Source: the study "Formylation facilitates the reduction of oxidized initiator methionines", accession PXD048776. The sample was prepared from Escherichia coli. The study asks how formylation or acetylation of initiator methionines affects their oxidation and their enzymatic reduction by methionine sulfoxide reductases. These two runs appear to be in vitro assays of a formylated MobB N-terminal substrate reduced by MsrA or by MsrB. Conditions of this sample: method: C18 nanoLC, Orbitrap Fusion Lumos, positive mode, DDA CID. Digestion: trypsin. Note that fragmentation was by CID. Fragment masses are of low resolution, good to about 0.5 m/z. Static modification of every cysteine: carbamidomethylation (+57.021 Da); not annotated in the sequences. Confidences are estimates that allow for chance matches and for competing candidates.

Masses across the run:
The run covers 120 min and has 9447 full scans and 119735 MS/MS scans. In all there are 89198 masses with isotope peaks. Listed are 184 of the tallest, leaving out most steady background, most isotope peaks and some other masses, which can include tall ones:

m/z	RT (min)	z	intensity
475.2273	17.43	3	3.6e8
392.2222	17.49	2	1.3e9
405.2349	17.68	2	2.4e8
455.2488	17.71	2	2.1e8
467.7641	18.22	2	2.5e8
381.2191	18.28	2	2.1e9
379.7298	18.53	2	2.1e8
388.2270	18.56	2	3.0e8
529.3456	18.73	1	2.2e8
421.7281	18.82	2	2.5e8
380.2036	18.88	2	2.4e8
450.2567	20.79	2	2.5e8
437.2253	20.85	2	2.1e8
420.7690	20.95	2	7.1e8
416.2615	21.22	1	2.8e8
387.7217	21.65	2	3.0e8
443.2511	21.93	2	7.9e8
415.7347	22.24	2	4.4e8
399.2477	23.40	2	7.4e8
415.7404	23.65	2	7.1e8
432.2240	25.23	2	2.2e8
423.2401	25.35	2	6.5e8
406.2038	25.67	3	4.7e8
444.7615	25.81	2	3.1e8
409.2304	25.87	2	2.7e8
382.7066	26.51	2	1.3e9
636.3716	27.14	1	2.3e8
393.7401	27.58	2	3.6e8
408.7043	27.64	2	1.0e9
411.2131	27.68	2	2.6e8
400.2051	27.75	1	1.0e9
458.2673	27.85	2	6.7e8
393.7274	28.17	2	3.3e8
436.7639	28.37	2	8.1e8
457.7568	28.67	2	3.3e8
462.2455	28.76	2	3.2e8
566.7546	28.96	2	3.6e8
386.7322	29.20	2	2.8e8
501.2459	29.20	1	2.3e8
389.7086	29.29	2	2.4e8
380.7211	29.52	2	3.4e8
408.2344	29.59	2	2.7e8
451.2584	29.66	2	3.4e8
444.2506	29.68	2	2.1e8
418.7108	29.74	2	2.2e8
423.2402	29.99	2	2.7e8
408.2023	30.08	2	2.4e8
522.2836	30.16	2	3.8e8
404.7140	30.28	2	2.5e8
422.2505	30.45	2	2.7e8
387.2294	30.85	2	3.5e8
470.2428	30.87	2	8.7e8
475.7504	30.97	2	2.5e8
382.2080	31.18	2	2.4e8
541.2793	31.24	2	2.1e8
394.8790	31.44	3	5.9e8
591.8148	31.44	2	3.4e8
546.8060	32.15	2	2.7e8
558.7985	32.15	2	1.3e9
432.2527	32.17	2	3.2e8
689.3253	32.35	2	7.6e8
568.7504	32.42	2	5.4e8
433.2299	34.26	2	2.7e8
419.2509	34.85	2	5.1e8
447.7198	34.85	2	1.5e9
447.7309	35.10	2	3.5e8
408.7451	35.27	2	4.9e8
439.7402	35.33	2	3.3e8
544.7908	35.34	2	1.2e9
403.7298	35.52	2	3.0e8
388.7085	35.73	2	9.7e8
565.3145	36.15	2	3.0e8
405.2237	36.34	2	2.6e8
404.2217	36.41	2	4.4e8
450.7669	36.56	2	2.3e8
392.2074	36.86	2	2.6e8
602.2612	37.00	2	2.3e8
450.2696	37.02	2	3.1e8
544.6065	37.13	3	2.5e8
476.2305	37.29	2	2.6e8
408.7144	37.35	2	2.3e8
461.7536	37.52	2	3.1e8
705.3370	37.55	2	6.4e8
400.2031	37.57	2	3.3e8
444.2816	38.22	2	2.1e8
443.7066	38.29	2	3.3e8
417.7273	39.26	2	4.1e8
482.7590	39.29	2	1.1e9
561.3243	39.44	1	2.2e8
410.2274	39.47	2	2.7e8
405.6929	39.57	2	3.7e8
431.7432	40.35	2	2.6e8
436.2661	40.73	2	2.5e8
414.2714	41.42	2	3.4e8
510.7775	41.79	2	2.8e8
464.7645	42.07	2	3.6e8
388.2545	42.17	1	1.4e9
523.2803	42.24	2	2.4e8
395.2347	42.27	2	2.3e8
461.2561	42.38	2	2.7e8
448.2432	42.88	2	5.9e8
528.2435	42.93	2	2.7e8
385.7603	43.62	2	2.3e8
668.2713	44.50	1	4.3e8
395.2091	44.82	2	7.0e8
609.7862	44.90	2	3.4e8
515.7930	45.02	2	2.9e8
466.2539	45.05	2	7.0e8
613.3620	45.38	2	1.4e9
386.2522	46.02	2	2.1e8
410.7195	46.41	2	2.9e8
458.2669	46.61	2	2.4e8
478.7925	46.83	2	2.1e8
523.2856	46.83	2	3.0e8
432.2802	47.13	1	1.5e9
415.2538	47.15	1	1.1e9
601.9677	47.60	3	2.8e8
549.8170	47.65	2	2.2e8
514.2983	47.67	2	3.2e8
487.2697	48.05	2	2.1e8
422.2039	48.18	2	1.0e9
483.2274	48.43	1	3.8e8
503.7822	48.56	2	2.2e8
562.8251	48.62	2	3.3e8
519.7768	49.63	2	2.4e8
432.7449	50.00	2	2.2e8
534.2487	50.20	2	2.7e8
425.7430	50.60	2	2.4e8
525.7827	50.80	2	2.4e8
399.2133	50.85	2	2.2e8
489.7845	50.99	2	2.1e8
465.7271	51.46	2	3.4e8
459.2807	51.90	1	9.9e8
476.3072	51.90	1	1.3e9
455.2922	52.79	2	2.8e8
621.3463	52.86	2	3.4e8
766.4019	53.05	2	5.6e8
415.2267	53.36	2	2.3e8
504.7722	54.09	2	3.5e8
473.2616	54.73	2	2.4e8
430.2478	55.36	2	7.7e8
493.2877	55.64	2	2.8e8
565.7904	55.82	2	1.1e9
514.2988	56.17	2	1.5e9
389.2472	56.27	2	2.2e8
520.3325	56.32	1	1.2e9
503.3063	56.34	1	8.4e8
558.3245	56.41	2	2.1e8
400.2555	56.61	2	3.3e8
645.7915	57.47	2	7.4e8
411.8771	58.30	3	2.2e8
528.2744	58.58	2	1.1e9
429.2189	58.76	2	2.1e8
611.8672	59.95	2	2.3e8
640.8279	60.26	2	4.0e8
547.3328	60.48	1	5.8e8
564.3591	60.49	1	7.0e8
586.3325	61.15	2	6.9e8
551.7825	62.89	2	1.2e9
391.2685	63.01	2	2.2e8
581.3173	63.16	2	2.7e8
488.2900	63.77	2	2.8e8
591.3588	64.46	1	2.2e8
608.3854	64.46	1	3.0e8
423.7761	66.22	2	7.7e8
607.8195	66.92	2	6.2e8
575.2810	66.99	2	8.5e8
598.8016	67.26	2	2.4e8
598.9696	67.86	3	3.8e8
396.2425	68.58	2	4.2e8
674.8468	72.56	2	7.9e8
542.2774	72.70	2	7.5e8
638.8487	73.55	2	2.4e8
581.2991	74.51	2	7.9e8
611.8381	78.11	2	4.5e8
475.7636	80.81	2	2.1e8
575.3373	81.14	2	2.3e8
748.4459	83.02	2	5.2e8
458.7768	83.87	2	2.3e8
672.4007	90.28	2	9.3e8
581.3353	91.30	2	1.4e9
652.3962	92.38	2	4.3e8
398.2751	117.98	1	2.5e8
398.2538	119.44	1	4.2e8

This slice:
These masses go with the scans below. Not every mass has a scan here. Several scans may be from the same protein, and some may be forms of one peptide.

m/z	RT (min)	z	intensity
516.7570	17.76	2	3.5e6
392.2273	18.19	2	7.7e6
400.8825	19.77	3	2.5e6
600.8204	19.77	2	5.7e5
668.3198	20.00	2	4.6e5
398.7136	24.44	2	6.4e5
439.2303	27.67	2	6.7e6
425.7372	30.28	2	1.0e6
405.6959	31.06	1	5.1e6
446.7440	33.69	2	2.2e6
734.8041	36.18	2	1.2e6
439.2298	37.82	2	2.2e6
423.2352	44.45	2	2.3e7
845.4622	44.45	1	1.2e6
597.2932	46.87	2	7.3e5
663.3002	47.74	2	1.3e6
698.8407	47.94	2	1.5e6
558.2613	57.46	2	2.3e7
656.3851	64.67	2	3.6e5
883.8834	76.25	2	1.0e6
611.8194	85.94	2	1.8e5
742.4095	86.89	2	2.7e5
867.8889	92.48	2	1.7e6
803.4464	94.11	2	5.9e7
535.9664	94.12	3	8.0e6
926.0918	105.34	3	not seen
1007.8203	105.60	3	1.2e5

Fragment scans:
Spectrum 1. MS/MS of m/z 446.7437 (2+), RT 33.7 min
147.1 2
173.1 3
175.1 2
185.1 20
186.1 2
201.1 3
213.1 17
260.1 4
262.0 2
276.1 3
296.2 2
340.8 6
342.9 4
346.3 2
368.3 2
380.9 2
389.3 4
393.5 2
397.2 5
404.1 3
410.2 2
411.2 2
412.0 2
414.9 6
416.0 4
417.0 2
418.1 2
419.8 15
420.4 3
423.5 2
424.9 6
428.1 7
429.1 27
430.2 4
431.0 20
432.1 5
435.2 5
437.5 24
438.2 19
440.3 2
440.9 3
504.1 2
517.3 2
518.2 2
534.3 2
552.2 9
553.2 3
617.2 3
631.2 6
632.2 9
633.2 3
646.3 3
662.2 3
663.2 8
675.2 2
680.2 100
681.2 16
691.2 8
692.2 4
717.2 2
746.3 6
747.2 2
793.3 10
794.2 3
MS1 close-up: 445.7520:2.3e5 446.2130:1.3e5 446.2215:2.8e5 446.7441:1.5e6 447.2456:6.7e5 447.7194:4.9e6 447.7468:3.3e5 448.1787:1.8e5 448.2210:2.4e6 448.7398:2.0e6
What each peak is: y1 at 147.1, a2 at 185.1, b2 at 213.1, y2 at 276.1, prec-H2O++ at 437.5, b4 at 504.1, y4 at 552.2, y4 isotope at 553.2, b5 at 617.2, y5-H2O at 662.2, y5-NH3 at 663.2, y5 at 680.2, y5 isotope at 681.2, b6 at 746.3, b6 isotope at 747.2, y6 at 793.3, y6 isotope at 794.2
Best candidate: VLQM(diox)LEK
Confidence: 90%
Next best: none

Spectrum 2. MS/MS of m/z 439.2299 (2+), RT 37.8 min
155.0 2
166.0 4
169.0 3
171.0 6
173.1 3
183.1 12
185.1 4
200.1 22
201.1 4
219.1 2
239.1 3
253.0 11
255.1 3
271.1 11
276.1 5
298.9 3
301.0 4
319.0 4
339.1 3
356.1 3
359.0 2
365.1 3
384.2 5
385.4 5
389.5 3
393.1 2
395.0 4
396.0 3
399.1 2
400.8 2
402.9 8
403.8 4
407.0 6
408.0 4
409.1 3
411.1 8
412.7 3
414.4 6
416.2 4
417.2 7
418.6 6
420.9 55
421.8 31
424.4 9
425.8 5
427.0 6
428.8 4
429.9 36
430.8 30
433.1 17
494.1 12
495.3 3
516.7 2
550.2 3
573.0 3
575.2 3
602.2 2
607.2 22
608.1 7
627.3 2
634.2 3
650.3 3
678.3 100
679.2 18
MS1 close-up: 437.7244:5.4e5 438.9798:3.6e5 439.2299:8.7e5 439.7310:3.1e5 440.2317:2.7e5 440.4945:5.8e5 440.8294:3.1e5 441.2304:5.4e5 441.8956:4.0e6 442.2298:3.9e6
What each peak is: b2-NH3 at 183.1, b2 at 200.1, b3-H2O at 253.0, b3 at 271.1, y2 at 276.1, b4 at 384.2, prec-H2O++ at 429.9, y3 at 494.1, y3 isotope at 495.3, b5 at 602.2, y4 at 607.2, y4 isotope at 608.1, y5 at 678.3, y5 isotope at 679.2
Best candidate: AQALW(diox)TR
Confidence: 90%
Next best: none

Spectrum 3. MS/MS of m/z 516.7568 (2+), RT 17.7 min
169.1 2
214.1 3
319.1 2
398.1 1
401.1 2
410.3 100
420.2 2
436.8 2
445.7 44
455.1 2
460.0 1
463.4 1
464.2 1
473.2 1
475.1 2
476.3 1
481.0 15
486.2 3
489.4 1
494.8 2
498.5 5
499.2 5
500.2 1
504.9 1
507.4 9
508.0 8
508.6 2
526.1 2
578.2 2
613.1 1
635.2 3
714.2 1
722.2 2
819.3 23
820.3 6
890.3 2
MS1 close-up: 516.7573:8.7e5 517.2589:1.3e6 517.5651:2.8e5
What each peak is: b3 at 214.1, y3 at 319.1, y9-H2O++ at 401.1, y9++ at 410.3, y4 at 420.2, y10++ at 445.7, y11++ at 481.0, y7 at 635.2, y8 at 722.2, y9 at 819.3, y9 isotope at 820.3
Best candidate: AAAPSGASTGSR
Confidence: 99%
Next best: none

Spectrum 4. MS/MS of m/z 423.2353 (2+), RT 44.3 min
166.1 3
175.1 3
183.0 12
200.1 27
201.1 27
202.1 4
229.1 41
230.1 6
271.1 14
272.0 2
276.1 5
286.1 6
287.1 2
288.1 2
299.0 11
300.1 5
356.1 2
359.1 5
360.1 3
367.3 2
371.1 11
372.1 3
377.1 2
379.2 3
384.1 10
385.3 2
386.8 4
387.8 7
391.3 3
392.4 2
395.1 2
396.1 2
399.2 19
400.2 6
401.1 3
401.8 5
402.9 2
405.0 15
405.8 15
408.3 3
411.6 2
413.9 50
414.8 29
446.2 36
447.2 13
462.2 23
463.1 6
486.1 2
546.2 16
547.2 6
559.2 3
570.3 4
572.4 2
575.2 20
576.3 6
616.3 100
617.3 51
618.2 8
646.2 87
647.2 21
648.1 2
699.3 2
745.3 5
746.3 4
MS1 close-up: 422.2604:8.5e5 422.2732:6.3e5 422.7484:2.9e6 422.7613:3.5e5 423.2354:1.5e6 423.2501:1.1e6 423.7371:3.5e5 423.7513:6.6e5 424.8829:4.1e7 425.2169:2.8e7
Compared with scan 2, the neutral mass is about 31.99 Da lighter. The peaks in common include scan 2's b2, b3, b4 and y2. Shifted by that mass: scan 2's b5 to 570.3, y3 to 462.2, y4 to 575.2, y5 to 646.2.
What each peak is: y1 at 175.1, b2-NH3 at 183.0, b2 at 200.1, b3 at 271.1, y2 at 276.1, y4++ at 288.1, b4 at 384.1, b4 isotope at 385.3, prec-H2O++ at 413.9, y3 at 462.2, y3 isotope at 463.1, b5 at 570.3, y4 at 575.2, y4 isotope at 576.3, y5 at 646.2, y5 isotope at 647.2
Best candidate: AQALWTR
Confidence: 99%
Next best: none

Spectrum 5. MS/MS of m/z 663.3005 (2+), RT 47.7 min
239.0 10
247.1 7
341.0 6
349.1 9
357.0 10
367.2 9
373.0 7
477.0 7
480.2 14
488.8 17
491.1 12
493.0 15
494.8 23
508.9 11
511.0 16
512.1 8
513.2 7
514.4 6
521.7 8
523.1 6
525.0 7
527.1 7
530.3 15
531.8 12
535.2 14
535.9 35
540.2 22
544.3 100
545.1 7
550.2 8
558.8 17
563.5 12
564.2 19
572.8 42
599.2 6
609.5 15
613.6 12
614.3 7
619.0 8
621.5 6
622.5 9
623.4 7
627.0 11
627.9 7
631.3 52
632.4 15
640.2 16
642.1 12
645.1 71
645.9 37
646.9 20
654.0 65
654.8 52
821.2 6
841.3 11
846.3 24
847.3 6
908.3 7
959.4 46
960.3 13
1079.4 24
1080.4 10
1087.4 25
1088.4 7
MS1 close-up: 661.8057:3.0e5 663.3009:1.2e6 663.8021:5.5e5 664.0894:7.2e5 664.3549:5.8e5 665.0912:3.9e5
What each peak is: y2 at 239.0, b2 at 247.1, y3-H2O at 349.1, y3 at 367.2, y4 at 480.2, y10++ at 540.2, b10++ at 544.3, b11++ at 572.8, y5 at 627.0, b6 at 642.1, prec-H2O++ at 654.0, y7 at 821.2, b8 at 846.3, b8 isotope at 847.3, y8 at 908.3, b9 at 959.4, b9 isotope at 960.3, y10 at 1079.4, y10 isotope at 1080.4, b10 at 1087.4, b10 isotope at 1088.4
Best candidate: VFGNSHGM(ox)LQGY
Confidence: 95%
Next best: none

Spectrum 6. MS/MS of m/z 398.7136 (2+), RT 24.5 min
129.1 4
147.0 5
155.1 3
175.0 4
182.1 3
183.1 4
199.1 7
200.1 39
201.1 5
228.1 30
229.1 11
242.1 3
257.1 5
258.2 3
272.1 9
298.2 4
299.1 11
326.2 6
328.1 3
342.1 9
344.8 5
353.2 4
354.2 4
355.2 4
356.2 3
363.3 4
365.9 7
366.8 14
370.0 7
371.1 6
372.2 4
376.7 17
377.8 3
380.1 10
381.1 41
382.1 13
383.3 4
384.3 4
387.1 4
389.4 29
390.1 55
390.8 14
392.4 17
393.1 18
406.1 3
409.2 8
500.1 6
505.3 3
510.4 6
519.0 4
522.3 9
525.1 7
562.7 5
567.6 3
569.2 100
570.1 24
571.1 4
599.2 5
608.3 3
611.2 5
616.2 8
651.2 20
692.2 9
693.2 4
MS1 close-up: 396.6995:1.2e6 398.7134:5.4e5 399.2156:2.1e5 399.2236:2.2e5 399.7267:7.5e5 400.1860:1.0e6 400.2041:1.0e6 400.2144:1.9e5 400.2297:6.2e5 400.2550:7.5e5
What each peak is: y1-H2O at 129.1, y1 at 147.0, a2 at 200.1, b2 at 228.1, a3 at 363.3, prec-H2O++ at 390.1, y4 at 406.1, y5 at 569.2, y5 isotope at 570.1
Best candidate: NIYGTTK
Confidence: 75%
Next best: none

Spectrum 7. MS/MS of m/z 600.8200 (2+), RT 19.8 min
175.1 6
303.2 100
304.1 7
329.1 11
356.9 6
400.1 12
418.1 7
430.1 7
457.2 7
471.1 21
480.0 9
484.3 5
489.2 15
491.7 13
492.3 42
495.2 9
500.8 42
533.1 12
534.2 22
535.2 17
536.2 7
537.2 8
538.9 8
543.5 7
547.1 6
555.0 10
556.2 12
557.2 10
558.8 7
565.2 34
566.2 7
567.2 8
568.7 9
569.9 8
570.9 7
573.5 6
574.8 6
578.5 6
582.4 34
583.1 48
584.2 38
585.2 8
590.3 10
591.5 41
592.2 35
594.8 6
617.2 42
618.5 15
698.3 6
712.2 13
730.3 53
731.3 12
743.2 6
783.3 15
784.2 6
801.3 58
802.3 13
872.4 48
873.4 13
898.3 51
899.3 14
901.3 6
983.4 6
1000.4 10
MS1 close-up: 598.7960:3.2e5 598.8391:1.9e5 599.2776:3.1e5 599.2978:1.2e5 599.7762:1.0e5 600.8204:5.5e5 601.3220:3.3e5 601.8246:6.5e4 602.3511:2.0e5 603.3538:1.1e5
What each peak is: y1 at 175.1, y2 at 303.2, b3 at 329.1, b4 at 400.1, y3 at 418.1, b5 at 471.1, y4 at 489.2, y9-H2O++ at 491.7, y9++ at 500.8, a6 or y10-H2O++ at 556.2, y10++ at 565.2, b6-NH3 at 567.2, prec-H2O++ at 591.5, y5 at 617.2, b7 at 712.2, y6 at 730.3, y6 isotope at 731.3, b8 at 783.3, b8 isotope at 784.2, y7 at 801.3, y7 isotope at 802.3, y8 at 872.4, y8 isotope at 873.4, b9 at 898.3, b9 isotope at 899.3, y9-NH3 at 983.4, y9 at 1000.4
Best candidate: AEQAALQADKR
Confidence: 99%
Next best: none

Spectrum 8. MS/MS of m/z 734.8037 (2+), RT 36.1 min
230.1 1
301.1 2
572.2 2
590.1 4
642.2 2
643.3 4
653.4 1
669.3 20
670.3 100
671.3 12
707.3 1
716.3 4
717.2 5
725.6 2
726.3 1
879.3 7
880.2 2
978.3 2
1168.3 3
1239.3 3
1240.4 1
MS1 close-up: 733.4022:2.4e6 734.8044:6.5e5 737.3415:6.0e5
What each peak is: y2 at 230.1, b6-H2O at 572.2, b6 at 590.1, prec-H2O++ at 725.6, y9 at 879.3, y9 isotope at 880.2, y10 at 978.3, b12 at 1168.3, b13 at 1239.3, b13 isotope at 1240.4
Best candidate: GM(ox)NTAVGDEGGYAPN
Confidence: 90%
Next best: none

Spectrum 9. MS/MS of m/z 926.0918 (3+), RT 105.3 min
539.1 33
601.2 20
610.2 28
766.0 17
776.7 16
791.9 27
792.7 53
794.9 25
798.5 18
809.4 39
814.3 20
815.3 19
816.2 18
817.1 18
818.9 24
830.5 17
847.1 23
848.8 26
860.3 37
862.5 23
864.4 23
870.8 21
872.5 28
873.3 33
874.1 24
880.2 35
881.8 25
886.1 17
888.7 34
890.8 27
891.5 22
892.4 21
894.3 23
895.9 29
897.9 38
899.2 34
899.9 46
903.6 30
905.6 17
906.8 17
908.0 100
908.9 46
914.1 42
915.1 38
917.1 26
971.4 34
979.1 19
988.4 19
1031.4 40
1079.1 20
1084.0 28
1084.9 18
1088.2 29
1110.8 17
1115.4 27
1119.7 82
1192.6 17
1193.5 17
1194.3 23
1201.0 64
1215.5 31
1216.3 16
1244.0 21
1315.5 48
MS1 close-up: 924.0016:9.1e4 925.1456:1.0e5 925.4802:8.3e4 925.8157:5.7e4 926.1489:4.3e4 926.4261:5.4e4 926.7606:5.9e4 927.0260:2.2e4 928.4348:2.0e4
What each peak is: y4 at 539.1, b5 at 601.2, y5 at 610.2, y7 at 814.3, y17++ at 988.4, b19++ at 1084.0, y9 at 1115.4, b20++ at 1119.7, y21++ at 1194.3, b21++ at 1201.0, b11 at 1215.5, b11 isotope at 1216.3, b23++ at 1315.5
Best candidate: QYPIVSIEDGLDESDWDGFAYQTK
Confidence: 90%
Next best: none

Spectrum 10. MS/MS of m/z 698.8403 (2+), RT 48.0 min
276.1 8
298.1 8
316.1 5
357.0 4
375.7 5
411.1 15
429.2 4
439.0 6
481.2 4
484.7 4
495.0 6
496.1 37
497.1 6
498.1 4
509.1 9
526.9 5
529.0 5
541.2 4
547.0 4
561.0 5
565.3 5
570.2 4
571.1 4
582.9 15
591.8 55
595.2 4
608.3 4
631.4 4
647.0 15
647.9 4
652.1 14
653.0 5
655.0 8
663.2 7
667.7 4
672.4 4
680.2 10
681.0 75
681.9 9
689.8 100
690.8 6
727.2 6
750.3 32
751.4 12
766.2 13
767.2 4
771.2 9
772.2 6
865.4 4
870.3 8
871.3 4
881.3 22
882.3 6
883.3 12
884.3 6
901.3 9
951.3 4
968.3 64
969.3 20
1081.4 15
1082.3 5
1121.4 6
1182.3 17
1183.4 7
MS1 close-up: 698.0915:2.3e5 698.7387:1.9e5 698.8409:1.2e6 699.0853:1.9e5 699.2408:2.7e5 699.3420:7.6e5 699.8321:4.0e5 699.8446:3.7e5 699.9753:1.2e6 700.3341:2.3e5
What each peak is: y2 at 276.1, b3-H2O at 298.1, b3 at 316.1, b4-H2O at 411.1, b4 at 429.2, y3 at 439.0, y9++ at 484.7, y4 at 496.1, y4 isotope at 497.1, y10++ at 541.2, y11-H2O++ at 582.9, y11++ at 591.8, y5 at 595.2, y6 at 652.1, y6 isotope at 653.0, prec-H2O++ at 689.8, b7-H2O at 727.2, y7 at 766.2, y7 isotope at 767.2, y8 at 881.3, y8 isotope at 882.3, b9-H2O at 883.3, b9 at 901.3, y9-NH3 at 951.3, y9 at 968.3, y9 isotope at 969.3, y10 at 1081.4, y10 isotope at 1082.3, b11 at 1121.4, y11 at 1182.3, y11 isotope at 1183.4
Best candidate: TLTISDNGVGM(diox)TR
Confidence: 90%
Next best: none

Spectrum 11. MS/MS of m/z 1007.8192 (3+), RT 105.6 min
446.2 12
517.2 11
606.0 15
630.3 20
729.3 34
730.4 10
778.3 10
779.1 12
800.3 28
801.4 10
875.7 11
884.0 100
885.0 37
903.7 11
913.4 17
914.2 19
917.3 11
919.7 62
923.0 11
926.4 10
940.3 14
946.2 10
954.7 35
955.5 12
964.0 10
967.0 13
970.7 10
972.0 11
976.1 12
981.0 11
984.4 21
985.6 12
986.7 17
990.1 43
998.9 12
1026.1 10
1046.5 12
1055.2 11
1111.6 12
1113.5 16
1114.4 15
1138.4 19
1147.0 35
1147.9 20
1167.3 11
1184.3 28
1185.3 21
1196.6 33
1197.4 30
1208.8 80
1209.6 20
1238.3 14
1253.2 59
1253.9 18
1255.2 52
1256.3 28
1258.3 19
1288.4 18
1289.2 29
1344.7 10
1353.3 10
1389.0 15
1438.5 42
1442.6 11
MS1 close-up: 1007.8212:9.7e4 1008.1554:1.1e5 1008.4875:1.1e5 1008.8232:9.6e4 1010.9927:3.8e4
What each peak is: y4 at 446.2, y5 at 517.2, b6 at 606.0, y6 at 630.3, y7 at 729.3, y7 isotope at 730.4, y16++ or b8 at 778.3, y8 at 800.3, y8 isotope at 801.4, y18++ at 884.0, y9 at 913.4, y19++ or b19++ at 919.7, b20++ at 954.7, y10 at 984.4, b22++ at 1055.2, b23++ at 1111.6, y11 at 1113.5, b24++ at 1147.0, b12-NH3 at 1167.3, b12 or y12 at 1184.3, b25++ at 1196.6, y25++ at 1208.8, b13-NH3 at 1238.3, b26++ at 1253.2, b13 at 1255.2, b13 isotope at 1256.3, y26++ at 1258.3, b27++ at 1288.4, b28++ at 1353.3, b30++ at 1438.5, y15 at 1442.6
Best candidate: GM(diox)NTAVGDEGGYAPNLGSNAEALAVIAEAVK
Confidence: 80%
Next best: none

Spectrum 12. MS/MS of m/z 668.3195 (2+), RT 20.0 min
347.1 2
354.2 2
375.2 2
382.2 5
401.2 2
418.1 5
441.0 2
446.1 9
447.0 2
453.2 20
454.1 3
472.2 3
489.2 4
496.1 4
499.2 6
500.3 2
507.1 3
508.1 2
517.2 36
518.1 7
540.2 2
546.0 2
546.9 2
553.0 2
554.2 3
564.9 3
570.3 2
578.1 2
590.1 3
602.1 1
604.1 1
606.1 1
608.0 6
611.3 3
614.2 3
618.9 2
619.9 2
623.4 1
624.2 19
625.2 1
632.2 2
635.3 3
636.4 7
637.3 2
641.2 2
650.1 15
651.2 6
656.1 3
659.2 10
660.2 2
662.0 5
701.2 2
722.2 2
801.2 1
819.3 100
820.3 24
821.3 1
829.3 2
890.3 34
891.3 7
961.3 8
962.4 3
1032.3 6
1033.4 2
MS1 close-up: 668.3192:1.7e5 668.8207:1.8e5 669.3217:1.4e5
Against scan 3, the neutral mass is about 303.13 Da heavier. Shared peaks include scan 3's y7, y8 and y9. Shifted by that mass: scan 3's b3 to 517.2 (b6 here).
What each peak is: a5 at 418.1, b5 at 446.1, b5 isotope at 447.0, b6-H2O at 499.2, b6-H2O isotope at 500.3, y5 at 507.1, b6 at 517.2, b6 isotope at 518.1, b7 at 614.2, y14++ at 618.9, y7 at 635.3, prec-H2O++ at 659.2, y8 at 722.2, y9 at 819.3, y9 isotope at 820.3, b10 at 829.3, y10 at 890.3, y10 isotope at 891.3, y11 at 961.3, y11 isotope at 962.4, y12 at 1032.3, y12 isotope at 1033.4
Best candidate: VGM(ox)AAAPSGASTGSR
Confidence: 99%
Next best: none

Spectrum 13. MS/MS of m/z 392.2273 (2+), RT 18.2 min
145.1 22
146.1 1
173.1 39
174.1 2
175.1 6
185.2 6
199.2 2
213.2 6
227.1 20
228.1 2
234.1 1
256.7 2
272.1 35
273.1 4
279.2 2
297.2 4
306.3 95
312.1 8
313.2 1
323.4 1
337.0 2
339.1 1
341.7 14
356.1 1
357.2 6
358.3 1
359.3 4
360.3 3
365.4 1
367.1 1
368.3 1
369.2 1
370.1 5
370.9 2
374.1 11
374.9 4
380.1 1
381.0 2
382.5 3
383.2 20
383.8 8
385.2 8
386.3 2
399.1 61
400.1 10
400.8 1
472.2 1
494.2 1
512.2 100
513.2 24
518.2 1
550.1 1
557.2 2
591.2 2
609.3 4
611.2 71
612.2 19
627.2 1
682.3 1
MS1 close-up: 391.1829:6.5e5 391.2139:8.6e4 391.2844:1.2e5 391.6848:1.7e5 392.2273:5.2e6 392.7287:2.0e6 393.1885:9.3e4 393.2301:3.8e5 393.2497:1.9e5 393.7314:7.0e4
What each peak is: a2 at 145.1, b2 at 173.1, y1 at 175.1, y4++ at 256.7, b3 at 272.1, y5++ at 306.3, y2 at 312.1, y6++ at 341.7, a4 at 357.2, prec-H2O++ at 383.2, b4 at 385.2, b4 isotope at 386.3, y3 at 399.1, y3 isotope at 400.1, y4 at 512.2, y4 isotope at 513.2, b6 at 609.3, y5 at 611.2, y5 isotope at 612.2
Best candidate: TAVISHR
Confidence: 99%
Next best: none

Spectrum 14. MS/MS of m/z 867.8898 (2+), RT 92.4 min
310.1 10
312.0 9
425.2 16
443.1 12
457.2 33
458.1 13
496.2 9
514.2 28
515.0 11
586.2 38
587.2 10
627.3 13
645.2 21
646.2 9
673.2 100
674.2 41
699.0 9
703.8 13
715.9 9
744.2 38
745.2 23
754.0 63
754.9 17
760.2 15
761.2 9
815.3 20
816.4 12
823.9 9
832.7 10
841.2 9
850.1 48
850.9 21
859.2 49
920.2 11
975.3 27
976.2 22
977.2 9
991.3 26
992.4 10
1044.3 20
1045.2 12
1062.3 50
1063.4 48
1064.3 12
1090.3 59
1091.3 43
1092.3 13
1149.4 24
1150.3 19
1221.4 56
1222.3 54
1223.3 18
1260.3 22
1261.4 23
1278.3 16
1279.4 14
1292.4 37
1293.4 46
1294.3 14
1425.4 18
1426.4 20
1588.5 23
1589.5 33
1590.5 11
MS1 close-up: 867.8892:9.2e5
What each peak is: y2 at 310.1, b3-H2O at 312.0, b4-H2O at 425.2, b4 at 443.1, y3 at 457.2, y3 isotope at 458.1, b5-H2O at 496.2, b5 at 514.2, b5 isotope at 515.0, y4 at 586.2, y4 isotope at 587.2, b6-H2O at 627.3, b6 at 645.2, b6 isotope at 646.2, y5 at 673.2, y5 isotope at 674.2, y6 at 744.2, y6 isotope at 745.2, y13++ at 754.0, b7 at 760.2, b7 isotope at 761.2, y7 at 815.3, y7 isotope at 816.4, prec-H2O++ at 859.2, b8 at 920.2, y8 at 975.3, b9 at 991.3, b9 isotope at 992.4, b10-H2O at 1044.3, b10-H2O isotope at 1045.2, b10 at 1062.3, y9 at 1090.3, y9 isotope at 1091.3, b11 at 1149.4, b11 isotope at 1150.3, y10 at 1221.4, y10 isotope at 1222.3, b12 at 1278.3, b12 isotope at 1279.4, y11 at 1292.4, b13 at 1425.4, b14 at 1588.5
Best candidate: DITLAMDCAASEFYK
Confidence: 99%
Next best: none

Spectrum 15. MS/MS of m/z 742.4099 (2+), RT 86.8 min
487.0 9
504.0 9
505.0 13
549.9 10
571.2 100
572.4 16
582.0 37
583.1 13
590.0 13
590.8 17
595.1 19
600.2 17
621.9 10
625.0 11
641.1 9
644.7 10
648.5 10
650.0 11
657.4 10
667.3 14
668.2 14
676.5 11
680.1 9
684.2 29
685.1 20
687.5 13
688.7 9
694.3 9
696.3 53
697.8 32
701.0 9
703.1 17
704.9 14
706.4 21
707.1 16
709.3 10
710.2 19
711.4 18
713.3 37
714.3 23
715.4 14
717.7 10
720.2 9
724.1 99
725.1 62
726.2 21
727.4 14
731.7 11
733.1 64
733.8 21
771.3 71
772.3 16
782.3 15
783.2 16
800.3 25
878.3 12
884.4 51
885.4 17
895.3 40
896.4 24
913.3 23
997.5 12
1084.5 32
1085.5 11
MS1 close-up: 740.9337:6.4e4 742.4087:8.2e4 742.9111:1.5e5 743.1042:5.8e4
What each peak is: b5 at 487.0, y5 at 571.2, y5 isotope at 572.4, b6 at 600.2, y6-NH3 at 667.3, y6 at 684.2, b7-NH3 at 696.3, b7 at 713.3, prec-H2O++ at 733.1, y7 at 771.3, y7 isotope at 772.3, b8 at 800.3, y8 at 884.4, y8 isotope at 885.4, b9 at 913.3, y9 at 997.5, y10 at 1084.5, y10 isotope at 1085.5
Best candidate: DGNISLLSLPVAER
Confidence: 99%
Next best: none

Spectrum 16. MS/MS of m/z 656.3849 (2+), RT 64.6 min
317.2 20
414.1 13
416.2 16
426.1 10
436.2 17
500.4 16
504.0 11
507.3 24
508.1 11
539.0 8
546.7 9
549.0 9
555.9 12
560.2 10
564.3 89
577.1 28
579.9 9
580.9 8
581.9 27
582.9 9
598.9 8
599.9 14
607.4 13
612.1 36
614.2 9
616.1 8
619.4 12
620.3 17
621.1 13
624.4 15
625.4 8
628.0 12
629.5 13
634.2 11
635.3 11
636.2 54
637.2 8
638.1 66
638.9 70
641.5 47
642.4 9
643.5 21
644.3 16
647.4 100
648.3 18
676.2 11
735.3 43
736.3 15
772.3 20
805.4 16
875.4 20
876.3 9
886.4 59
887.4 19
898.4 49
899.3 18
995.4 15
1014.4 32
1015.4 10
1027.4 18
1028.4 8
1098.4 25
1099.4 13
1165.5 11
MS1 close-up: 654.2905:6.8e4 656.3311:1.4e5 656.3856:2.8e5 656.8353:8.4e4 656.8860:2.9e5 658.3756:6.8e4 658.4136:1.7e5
What each peak is: y3 at 317.2, y4 at 416.2, b4 at 426.1, y10++ at 564.3, y11++ at 599.9, y6 at 643.5, prec-H2O++ at 647.4, y7 at 772.3, y8 at 886.4, y8 isotope at 887.4, b9 at 995.4, y9 at 1014.4, y9 isotope at 1015.4, b11 at 1165.5
Best candidate: LALQNENIVGIK
Confidence: 99%
Next best: none

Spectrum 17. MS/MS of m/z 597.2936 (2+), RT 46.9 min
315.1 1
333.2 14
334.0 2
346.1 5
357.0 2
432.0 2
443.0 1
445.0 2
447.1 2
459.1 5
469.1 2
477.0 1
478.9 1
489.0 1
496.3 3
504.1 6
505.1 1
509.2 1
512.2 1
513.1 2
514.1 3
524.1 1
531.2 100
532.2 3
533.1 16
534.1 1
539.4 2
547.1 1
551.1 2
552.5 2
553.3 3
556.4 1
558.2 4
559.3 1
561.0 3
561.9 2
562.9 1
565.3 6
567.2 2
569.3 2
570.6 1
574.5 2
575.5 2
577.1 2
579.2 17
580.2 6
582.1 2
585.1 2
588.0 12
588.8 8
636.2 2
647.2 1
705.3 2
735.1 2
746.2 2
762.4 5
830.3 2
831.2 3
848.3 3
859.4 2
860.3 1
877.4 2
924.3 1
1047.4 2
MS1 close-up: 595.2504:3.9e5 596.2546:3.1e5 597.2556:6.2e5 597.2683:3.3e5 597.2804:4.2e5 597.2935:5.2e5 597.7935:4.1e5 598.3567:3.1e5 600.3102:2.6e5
What each peak is: y3 at 346.1, y4 at 459.1, y9++ at 496.3, y10-H2O++ at 531.2, y5 at 558.2, y5 isotope at 559.3, prec-H2O++ at 588.0, b7 at 735.1, y7 at 762.4, b8-NH3 at 831.2, b8 at 848.3, y8 at 877.4
Best candidate: DSNDGFVIAQK
Confidence: 99%
Next best: none

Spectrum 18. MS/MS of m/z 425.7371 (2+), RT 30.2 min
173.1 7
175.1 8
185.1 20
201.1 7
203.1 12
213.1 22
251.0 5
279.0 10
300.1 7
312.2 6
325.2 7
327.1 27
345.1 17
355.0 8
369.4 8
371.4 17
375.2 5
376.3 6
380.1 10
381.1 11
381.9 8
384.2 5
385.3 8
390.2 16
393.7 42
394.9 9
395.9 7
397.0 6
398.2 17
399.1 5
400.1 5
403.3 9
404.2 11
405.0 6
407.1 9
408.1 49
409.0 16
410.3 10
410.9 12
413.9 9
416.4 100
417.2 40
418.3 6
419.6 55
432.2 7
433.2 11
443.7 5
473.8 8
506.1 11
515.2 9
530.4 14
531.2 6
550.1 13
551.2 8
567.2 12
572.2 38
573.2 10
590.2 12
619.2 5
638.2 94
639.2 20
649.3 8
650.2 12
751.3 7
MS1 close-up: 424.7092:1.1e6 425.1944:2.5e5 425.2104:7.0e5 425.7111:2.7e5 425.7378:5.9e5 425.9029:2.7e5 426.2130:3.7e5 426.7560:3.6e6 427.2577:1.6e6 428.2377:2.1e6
What each peak is: a2 at 185.1, y2-NH3 at 201.1, b2 at 213.1, y7++ at 376.3, y4 at 404.2, prec-H2O++ at 416.4, y5 at 567.2, y6 at 638.2, y6 isotope at 639.2, y7 at 751.3
Best candidate: VLAYGEAK
Confidence: 90%
Next best: none

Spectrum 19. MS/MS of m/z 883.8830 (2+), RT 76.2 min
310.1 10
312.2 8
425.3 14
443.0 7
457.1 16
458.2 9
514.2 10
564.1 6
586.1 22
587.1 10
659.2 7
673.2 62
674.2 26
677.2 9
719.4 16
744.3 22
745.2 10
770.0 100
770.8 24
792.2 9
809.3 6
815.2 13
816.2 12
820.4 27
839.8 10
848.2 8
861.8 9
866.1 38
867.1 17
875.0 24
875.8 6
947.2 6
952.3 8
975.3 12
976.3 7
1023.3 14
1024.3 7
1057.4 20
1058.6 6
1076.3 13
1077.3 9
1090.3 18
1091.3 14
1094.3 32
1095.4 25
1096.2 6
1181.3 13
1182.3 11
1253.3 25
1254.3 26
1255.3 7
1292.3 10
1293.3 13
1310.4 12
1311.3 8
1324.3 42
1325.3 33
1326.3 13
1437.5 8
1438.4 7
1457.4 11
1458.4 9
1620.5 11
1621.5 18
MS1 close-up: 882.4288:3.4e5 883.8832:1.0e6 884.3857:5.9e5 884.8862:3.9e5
Against scan 14, this peptide measures about 31.99 Da heavier. Shared peaks include that scan's y2, y3, y4, y5, y6, y7, y8 and y9. Moved by the same mass: that scan's b6 to 677.2, b7 to 792.2, b8 to 952.3, b9 to 1023.3, b10 to 1094.3.
What each peak is: y2 at 310.1, b3-H2O at 312.2, b4 at 443.0, y3 at 457.1, b5 at 514.2, y4 at 586.1, y4 isotope at 587.1, b6-H2O at 659.2, y5 at 673.2, y5 isotope at 674.2, b6 at 677.2, y12++ at 719.4, y6 at 744.3, y6 isotope at 745.2, y13++ at 770.0, b7 at 792.2, y7 at 815.2, prec-H2O++ at 875.0, prec-NH3++ at 875.8, b8 at 952.3, y8 at 975.3, y8 isotope at 976.3, b9 at 1023.3, b9 isotope at 1024.3, b10-H2O at 1076.3, b10-H2O isotope at 1077.3, y9 at 1090.3, y9 isotope at 1091.3, b10 at 1094.3, b10 isotope at 1095.4, b11 at 1181.3, b11 isotope at 1182.3, y10 at 1253.3, b12 at 1310.4, b12 isotope at 1311.3, y11 at 1324.3, y11 isotope at 1325.3, y12 at 1437.5, y12 isotope at 1438.4, b13 at 1457.4, b13 isotope at 1458.4, b14 at 1620.5
Best candidate: DITLAM(diox)DCAASEFYK
Confidence: 90%
Next best: none

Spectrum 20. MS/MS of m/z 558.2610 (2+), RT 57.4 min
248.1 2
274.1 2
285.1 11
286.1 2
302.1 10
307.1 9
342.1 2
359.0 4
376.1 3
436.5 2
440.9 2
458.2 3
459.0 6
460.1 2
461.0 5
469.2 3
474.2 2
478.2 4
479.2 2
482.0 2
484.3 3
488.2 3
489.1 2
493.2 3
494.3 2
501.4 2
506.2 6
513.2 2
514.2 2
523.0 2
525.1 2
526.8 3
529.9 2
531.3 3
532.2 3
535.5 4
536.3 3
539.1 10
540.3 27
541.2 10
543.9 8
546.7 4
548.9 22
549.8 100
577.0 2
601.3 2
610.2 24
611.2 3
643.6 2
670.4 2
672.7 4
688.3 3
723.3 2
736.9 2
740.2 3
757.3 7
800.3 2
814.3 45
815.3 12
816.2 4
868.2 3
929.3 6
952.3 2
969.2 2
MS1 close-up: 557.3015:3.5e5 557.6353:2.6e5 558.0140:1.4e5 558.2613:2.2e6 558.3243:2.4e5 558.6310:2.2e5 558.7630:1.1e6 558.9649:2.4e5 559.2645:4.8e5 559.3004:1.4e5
Relative to scan 9, the neutral mass is about 1660.75 Da lighter. The peaks in common include that scan's y4, y5 and y7.
What each peak is: y2 at 248.1, b2 at 302.1, b3 at 359.0, y3 at 376.1, b4-H2O at 488.2, b4 at 506.2, y4 at 539.1, prec-H2O++ at 548.9, y5 at 610.2, y5 isotope at 611.2, y6 at 757.3, y7 at 814.3, y7 isotope at 815.3, b7 at 868.2, y8 at 929.3, b8-NH3 at 952.3, b8 at 969.2
Best candidate: WDGFAYQTK
Confidence: 99%
Next best: none

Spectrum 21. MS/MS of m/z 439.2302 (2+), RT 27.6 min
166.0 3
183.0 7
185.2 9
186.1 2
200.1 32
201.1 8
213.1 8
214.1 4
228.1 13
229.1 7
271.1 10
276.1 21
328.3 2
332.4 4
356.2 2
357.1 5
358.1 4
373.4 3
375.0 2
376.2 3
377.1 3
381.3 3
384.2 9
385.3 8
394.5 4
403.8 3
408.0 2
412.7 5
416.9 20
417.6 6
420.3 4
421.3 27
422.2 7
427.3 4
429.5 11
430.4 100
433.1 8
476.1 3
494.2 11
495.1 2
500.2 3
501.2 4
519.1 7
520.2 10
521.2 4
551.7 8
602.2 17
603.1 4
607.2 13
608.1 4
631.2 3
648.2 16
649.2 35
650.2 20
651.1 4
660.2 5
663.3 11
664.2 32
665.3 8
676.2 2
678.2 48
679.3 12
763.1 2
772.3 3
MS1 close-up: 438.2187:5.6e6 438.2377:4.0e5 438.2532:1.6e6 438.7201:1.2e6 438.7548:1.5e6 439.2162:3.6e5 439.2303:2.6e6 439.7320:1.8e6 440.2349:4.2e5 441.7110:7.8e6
The same precursor as scan 2, but 10 min earlier. Recurring here: scan 2's b2, b3, b4, b5, y2, y3, y4 and y5.
What each peak is: b2-NH3 at 183.0, b2 at 200.1, b3 at 271.1, y2 at 276.1, a4 at 356.2, b4 at 384.2, prec-H2O++ at 430.4, y3-H2O at 476.1, y3 at 494.2, y3 isotope at 495.1, b5 at 602.2, b5 isotope at 603.1, y4 at 607.2, y4 isotope at 608.1, y5-H2O at 660.2, y5 at 678.2, y5 isotope at 679.3
Best candidate: AQALW(diox)TR
Confidence: 90%
Next best: none

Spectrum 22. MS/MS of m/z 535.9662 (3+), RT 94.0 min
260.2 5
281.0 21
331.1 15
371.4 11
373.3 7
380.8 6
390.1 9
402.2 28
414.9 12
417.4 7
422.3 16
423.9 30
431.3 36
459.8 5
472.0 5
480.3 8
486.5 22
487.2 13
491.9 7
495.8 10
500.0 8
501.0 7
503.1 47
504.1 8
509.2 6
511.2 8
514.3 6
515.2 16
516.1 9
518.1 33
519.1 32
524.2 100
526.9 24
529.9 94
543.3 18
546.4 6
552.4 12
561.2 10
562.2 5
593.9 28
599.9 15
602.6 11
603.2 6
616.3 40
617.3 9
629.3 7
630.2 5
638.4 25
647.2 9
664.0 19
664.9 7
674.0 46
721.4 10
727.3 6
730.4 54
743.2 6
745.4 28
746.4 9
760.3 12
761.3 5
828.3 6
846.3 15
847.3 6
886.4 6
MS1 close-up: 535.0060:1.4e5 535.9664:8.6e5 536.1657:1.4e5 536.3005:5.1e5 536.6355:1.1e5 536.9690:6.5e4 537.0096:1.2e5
What each peak is: y2 at 260.2, y3 at 331.1, y7++ at 373.3, b7++ at 380.8, b3 at 390.1, y4 at 402.2, b8-H2O++ at 422.3, y8++ at 423.9, b8++ at 431.3, y9++ at 480.3, b9++ at 495.8, b4 at 503.1, b4 isotope at 504.1, y5 at 515.2, y10++ at 524.2, prec-H2O+++ at 529.9, b10++ at 546.4, y11++ at 552.4, b11-H2O++ at 593.9, y12-H2O++ at 599.9, y6 at 616.3, y6 isotope at 617.3, b12++ at 638.4, b6 at 647.2, b13++ at 674.0, b14++ at 730.4, y7 at 745.4, y7 isotope at 746.4, b7 at 760.3, b7 isotope at 761.3, y8 at 846.3, y8 isotope at 847.3
Best candidate: FNQIGSLTETLAAIK
Confidence: 99%
Next best: none

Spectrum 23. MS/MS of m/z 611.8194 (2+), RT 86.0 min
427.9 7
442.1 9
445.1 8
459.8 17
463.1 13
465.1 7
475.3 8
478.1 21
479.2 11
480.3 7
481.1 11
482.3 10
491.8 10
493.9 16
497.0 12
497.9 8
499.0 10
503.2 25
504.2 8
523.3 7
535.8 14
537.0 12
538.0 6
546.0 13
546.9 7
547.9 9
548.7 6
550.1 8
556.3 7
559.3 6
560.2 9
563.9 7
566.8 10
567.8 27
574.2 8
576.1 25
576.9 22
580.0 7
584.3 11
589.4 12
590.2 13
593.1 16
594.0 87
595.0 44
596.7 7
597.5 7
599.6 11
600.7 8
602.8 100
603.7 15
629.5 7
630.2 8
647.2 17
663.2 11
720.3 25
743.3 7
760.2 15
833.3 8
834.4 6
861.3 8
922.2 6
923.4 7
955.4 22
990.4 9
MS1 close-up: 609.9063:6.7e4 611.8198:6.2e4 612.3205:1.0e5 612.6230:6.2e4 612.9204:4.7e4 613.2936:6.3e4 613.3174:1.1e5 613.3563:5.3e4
Relative to scan 22, this peptide measures about 383.25 Da lighter. The peaks in common include that scan's b4, b6 and b7. Moved by the same mass: scan 22's y8 to 463.1 (y4 here).
What each peak is: y4-H2O at 445.1, y4 at 463.1, b4 at 503.2, b4 isotope at 504.2, b5 at 560.2, y5 at 576.1, prec-H2O++ at 602.8, b6-NH3 at 630.2, b6 at 647.2, y6 at 663.2, y7 at 720.3, b7-NH3 at 743.3, b7 at 760.2, b8 at 861.3, b9 at 990.4
Best candidate: FNQIGSLTETL
Confidence: 99%
Next best: none

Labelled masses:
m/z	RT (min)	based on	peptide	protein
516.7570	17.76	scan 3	AAAPSGASTGSR	eno
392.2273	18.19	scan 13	TAVISHR	eno
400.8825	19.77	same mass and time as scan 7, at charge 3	AEQAALQADKR	pmbA
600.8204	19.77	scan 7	AEQAALQADKR	pmbA
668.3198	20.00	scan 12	VGM(ox)AAAPSGASTGSR	eno
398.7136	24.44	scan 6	NIYGTTK (uncertain)	cmoM, if the peptide is right
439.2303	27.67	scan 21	AQALW(diox)TR	htpG
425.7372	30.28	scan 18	VLAYGEAK	recG
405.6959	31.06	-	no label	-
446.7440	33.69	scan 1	VLQM(diox)LEK	htpG
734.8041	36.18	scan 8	GM(ox)NTAVGDEGGYAPN	eno
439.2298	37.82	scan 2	AQALW(diox)TR	htpG
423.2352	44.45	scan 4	AQALWTR	htpG
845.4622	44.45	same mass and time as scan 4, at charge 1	AQALWTR	htpG
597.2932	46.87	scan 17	DSNDGFVIAQK	recG
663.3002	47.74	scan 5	VFGNSHGM(ox)LQGY	pmbA
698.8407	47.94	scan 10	TLTISDNGVGM(diox)TR	htpG
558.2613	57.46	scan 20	WDGFAYQTK	eno
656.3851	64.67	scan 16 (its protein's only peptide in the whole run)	LALQNENIVGIK	yjhH (rests on one peptide)
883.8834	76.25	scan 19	DITLAM(diox)DCAASEFYK	eno
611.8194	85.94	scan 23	FNQIGSLTETL	eno
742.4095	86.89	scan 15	DGNISLLSLPVAER	mutL
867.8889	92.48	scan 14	DITLAMDCAASEFYK	eno
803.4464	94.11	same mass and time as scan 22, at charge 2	FNQIGSLTETLAAIK	eno
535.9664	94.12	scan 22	FNQIGSLTETLAAIK	eno
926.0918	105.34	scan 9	QYPIVSIEDGLDESDWDGFAYQTK	eno
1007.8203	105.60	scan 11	GM(diox)NTAVGDEGGYAPNLGSNAEALAVIAEAVK (uncertain)	eno, if the peptide is right

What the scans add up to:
- Scans 1, 2, 4, 10 and 21: 3 peptides of Chaperone protein HtpG (htpG, P0A6Z5). These scans cover residues 75-87, 230-236 and 356-362 of its 624 residues.
- Scans 3, 8, 9, 12, 13, 14, 19, 20, 22 and 23: 9 peptides of Enolase (eno, P0A6Q1). These scans cover residues 32-46, 201-215, 240-254, 283-306, 343-357 and 365-371 of its 432 residues. Scan 11 may belong here too.
- Scans 5 and 7: 2 peptides of Metalloprotease PmbA (pmbA, P0AFK1). These scans cover residues 144-154 and 171-182 of its 450 residues.
- Scans 17 and 18: 2 peptides of ATP-dependent DNA helicase RecG (recG, Q8XD86). These scans cover residues 113-120 and 615-625 of its 693 residues.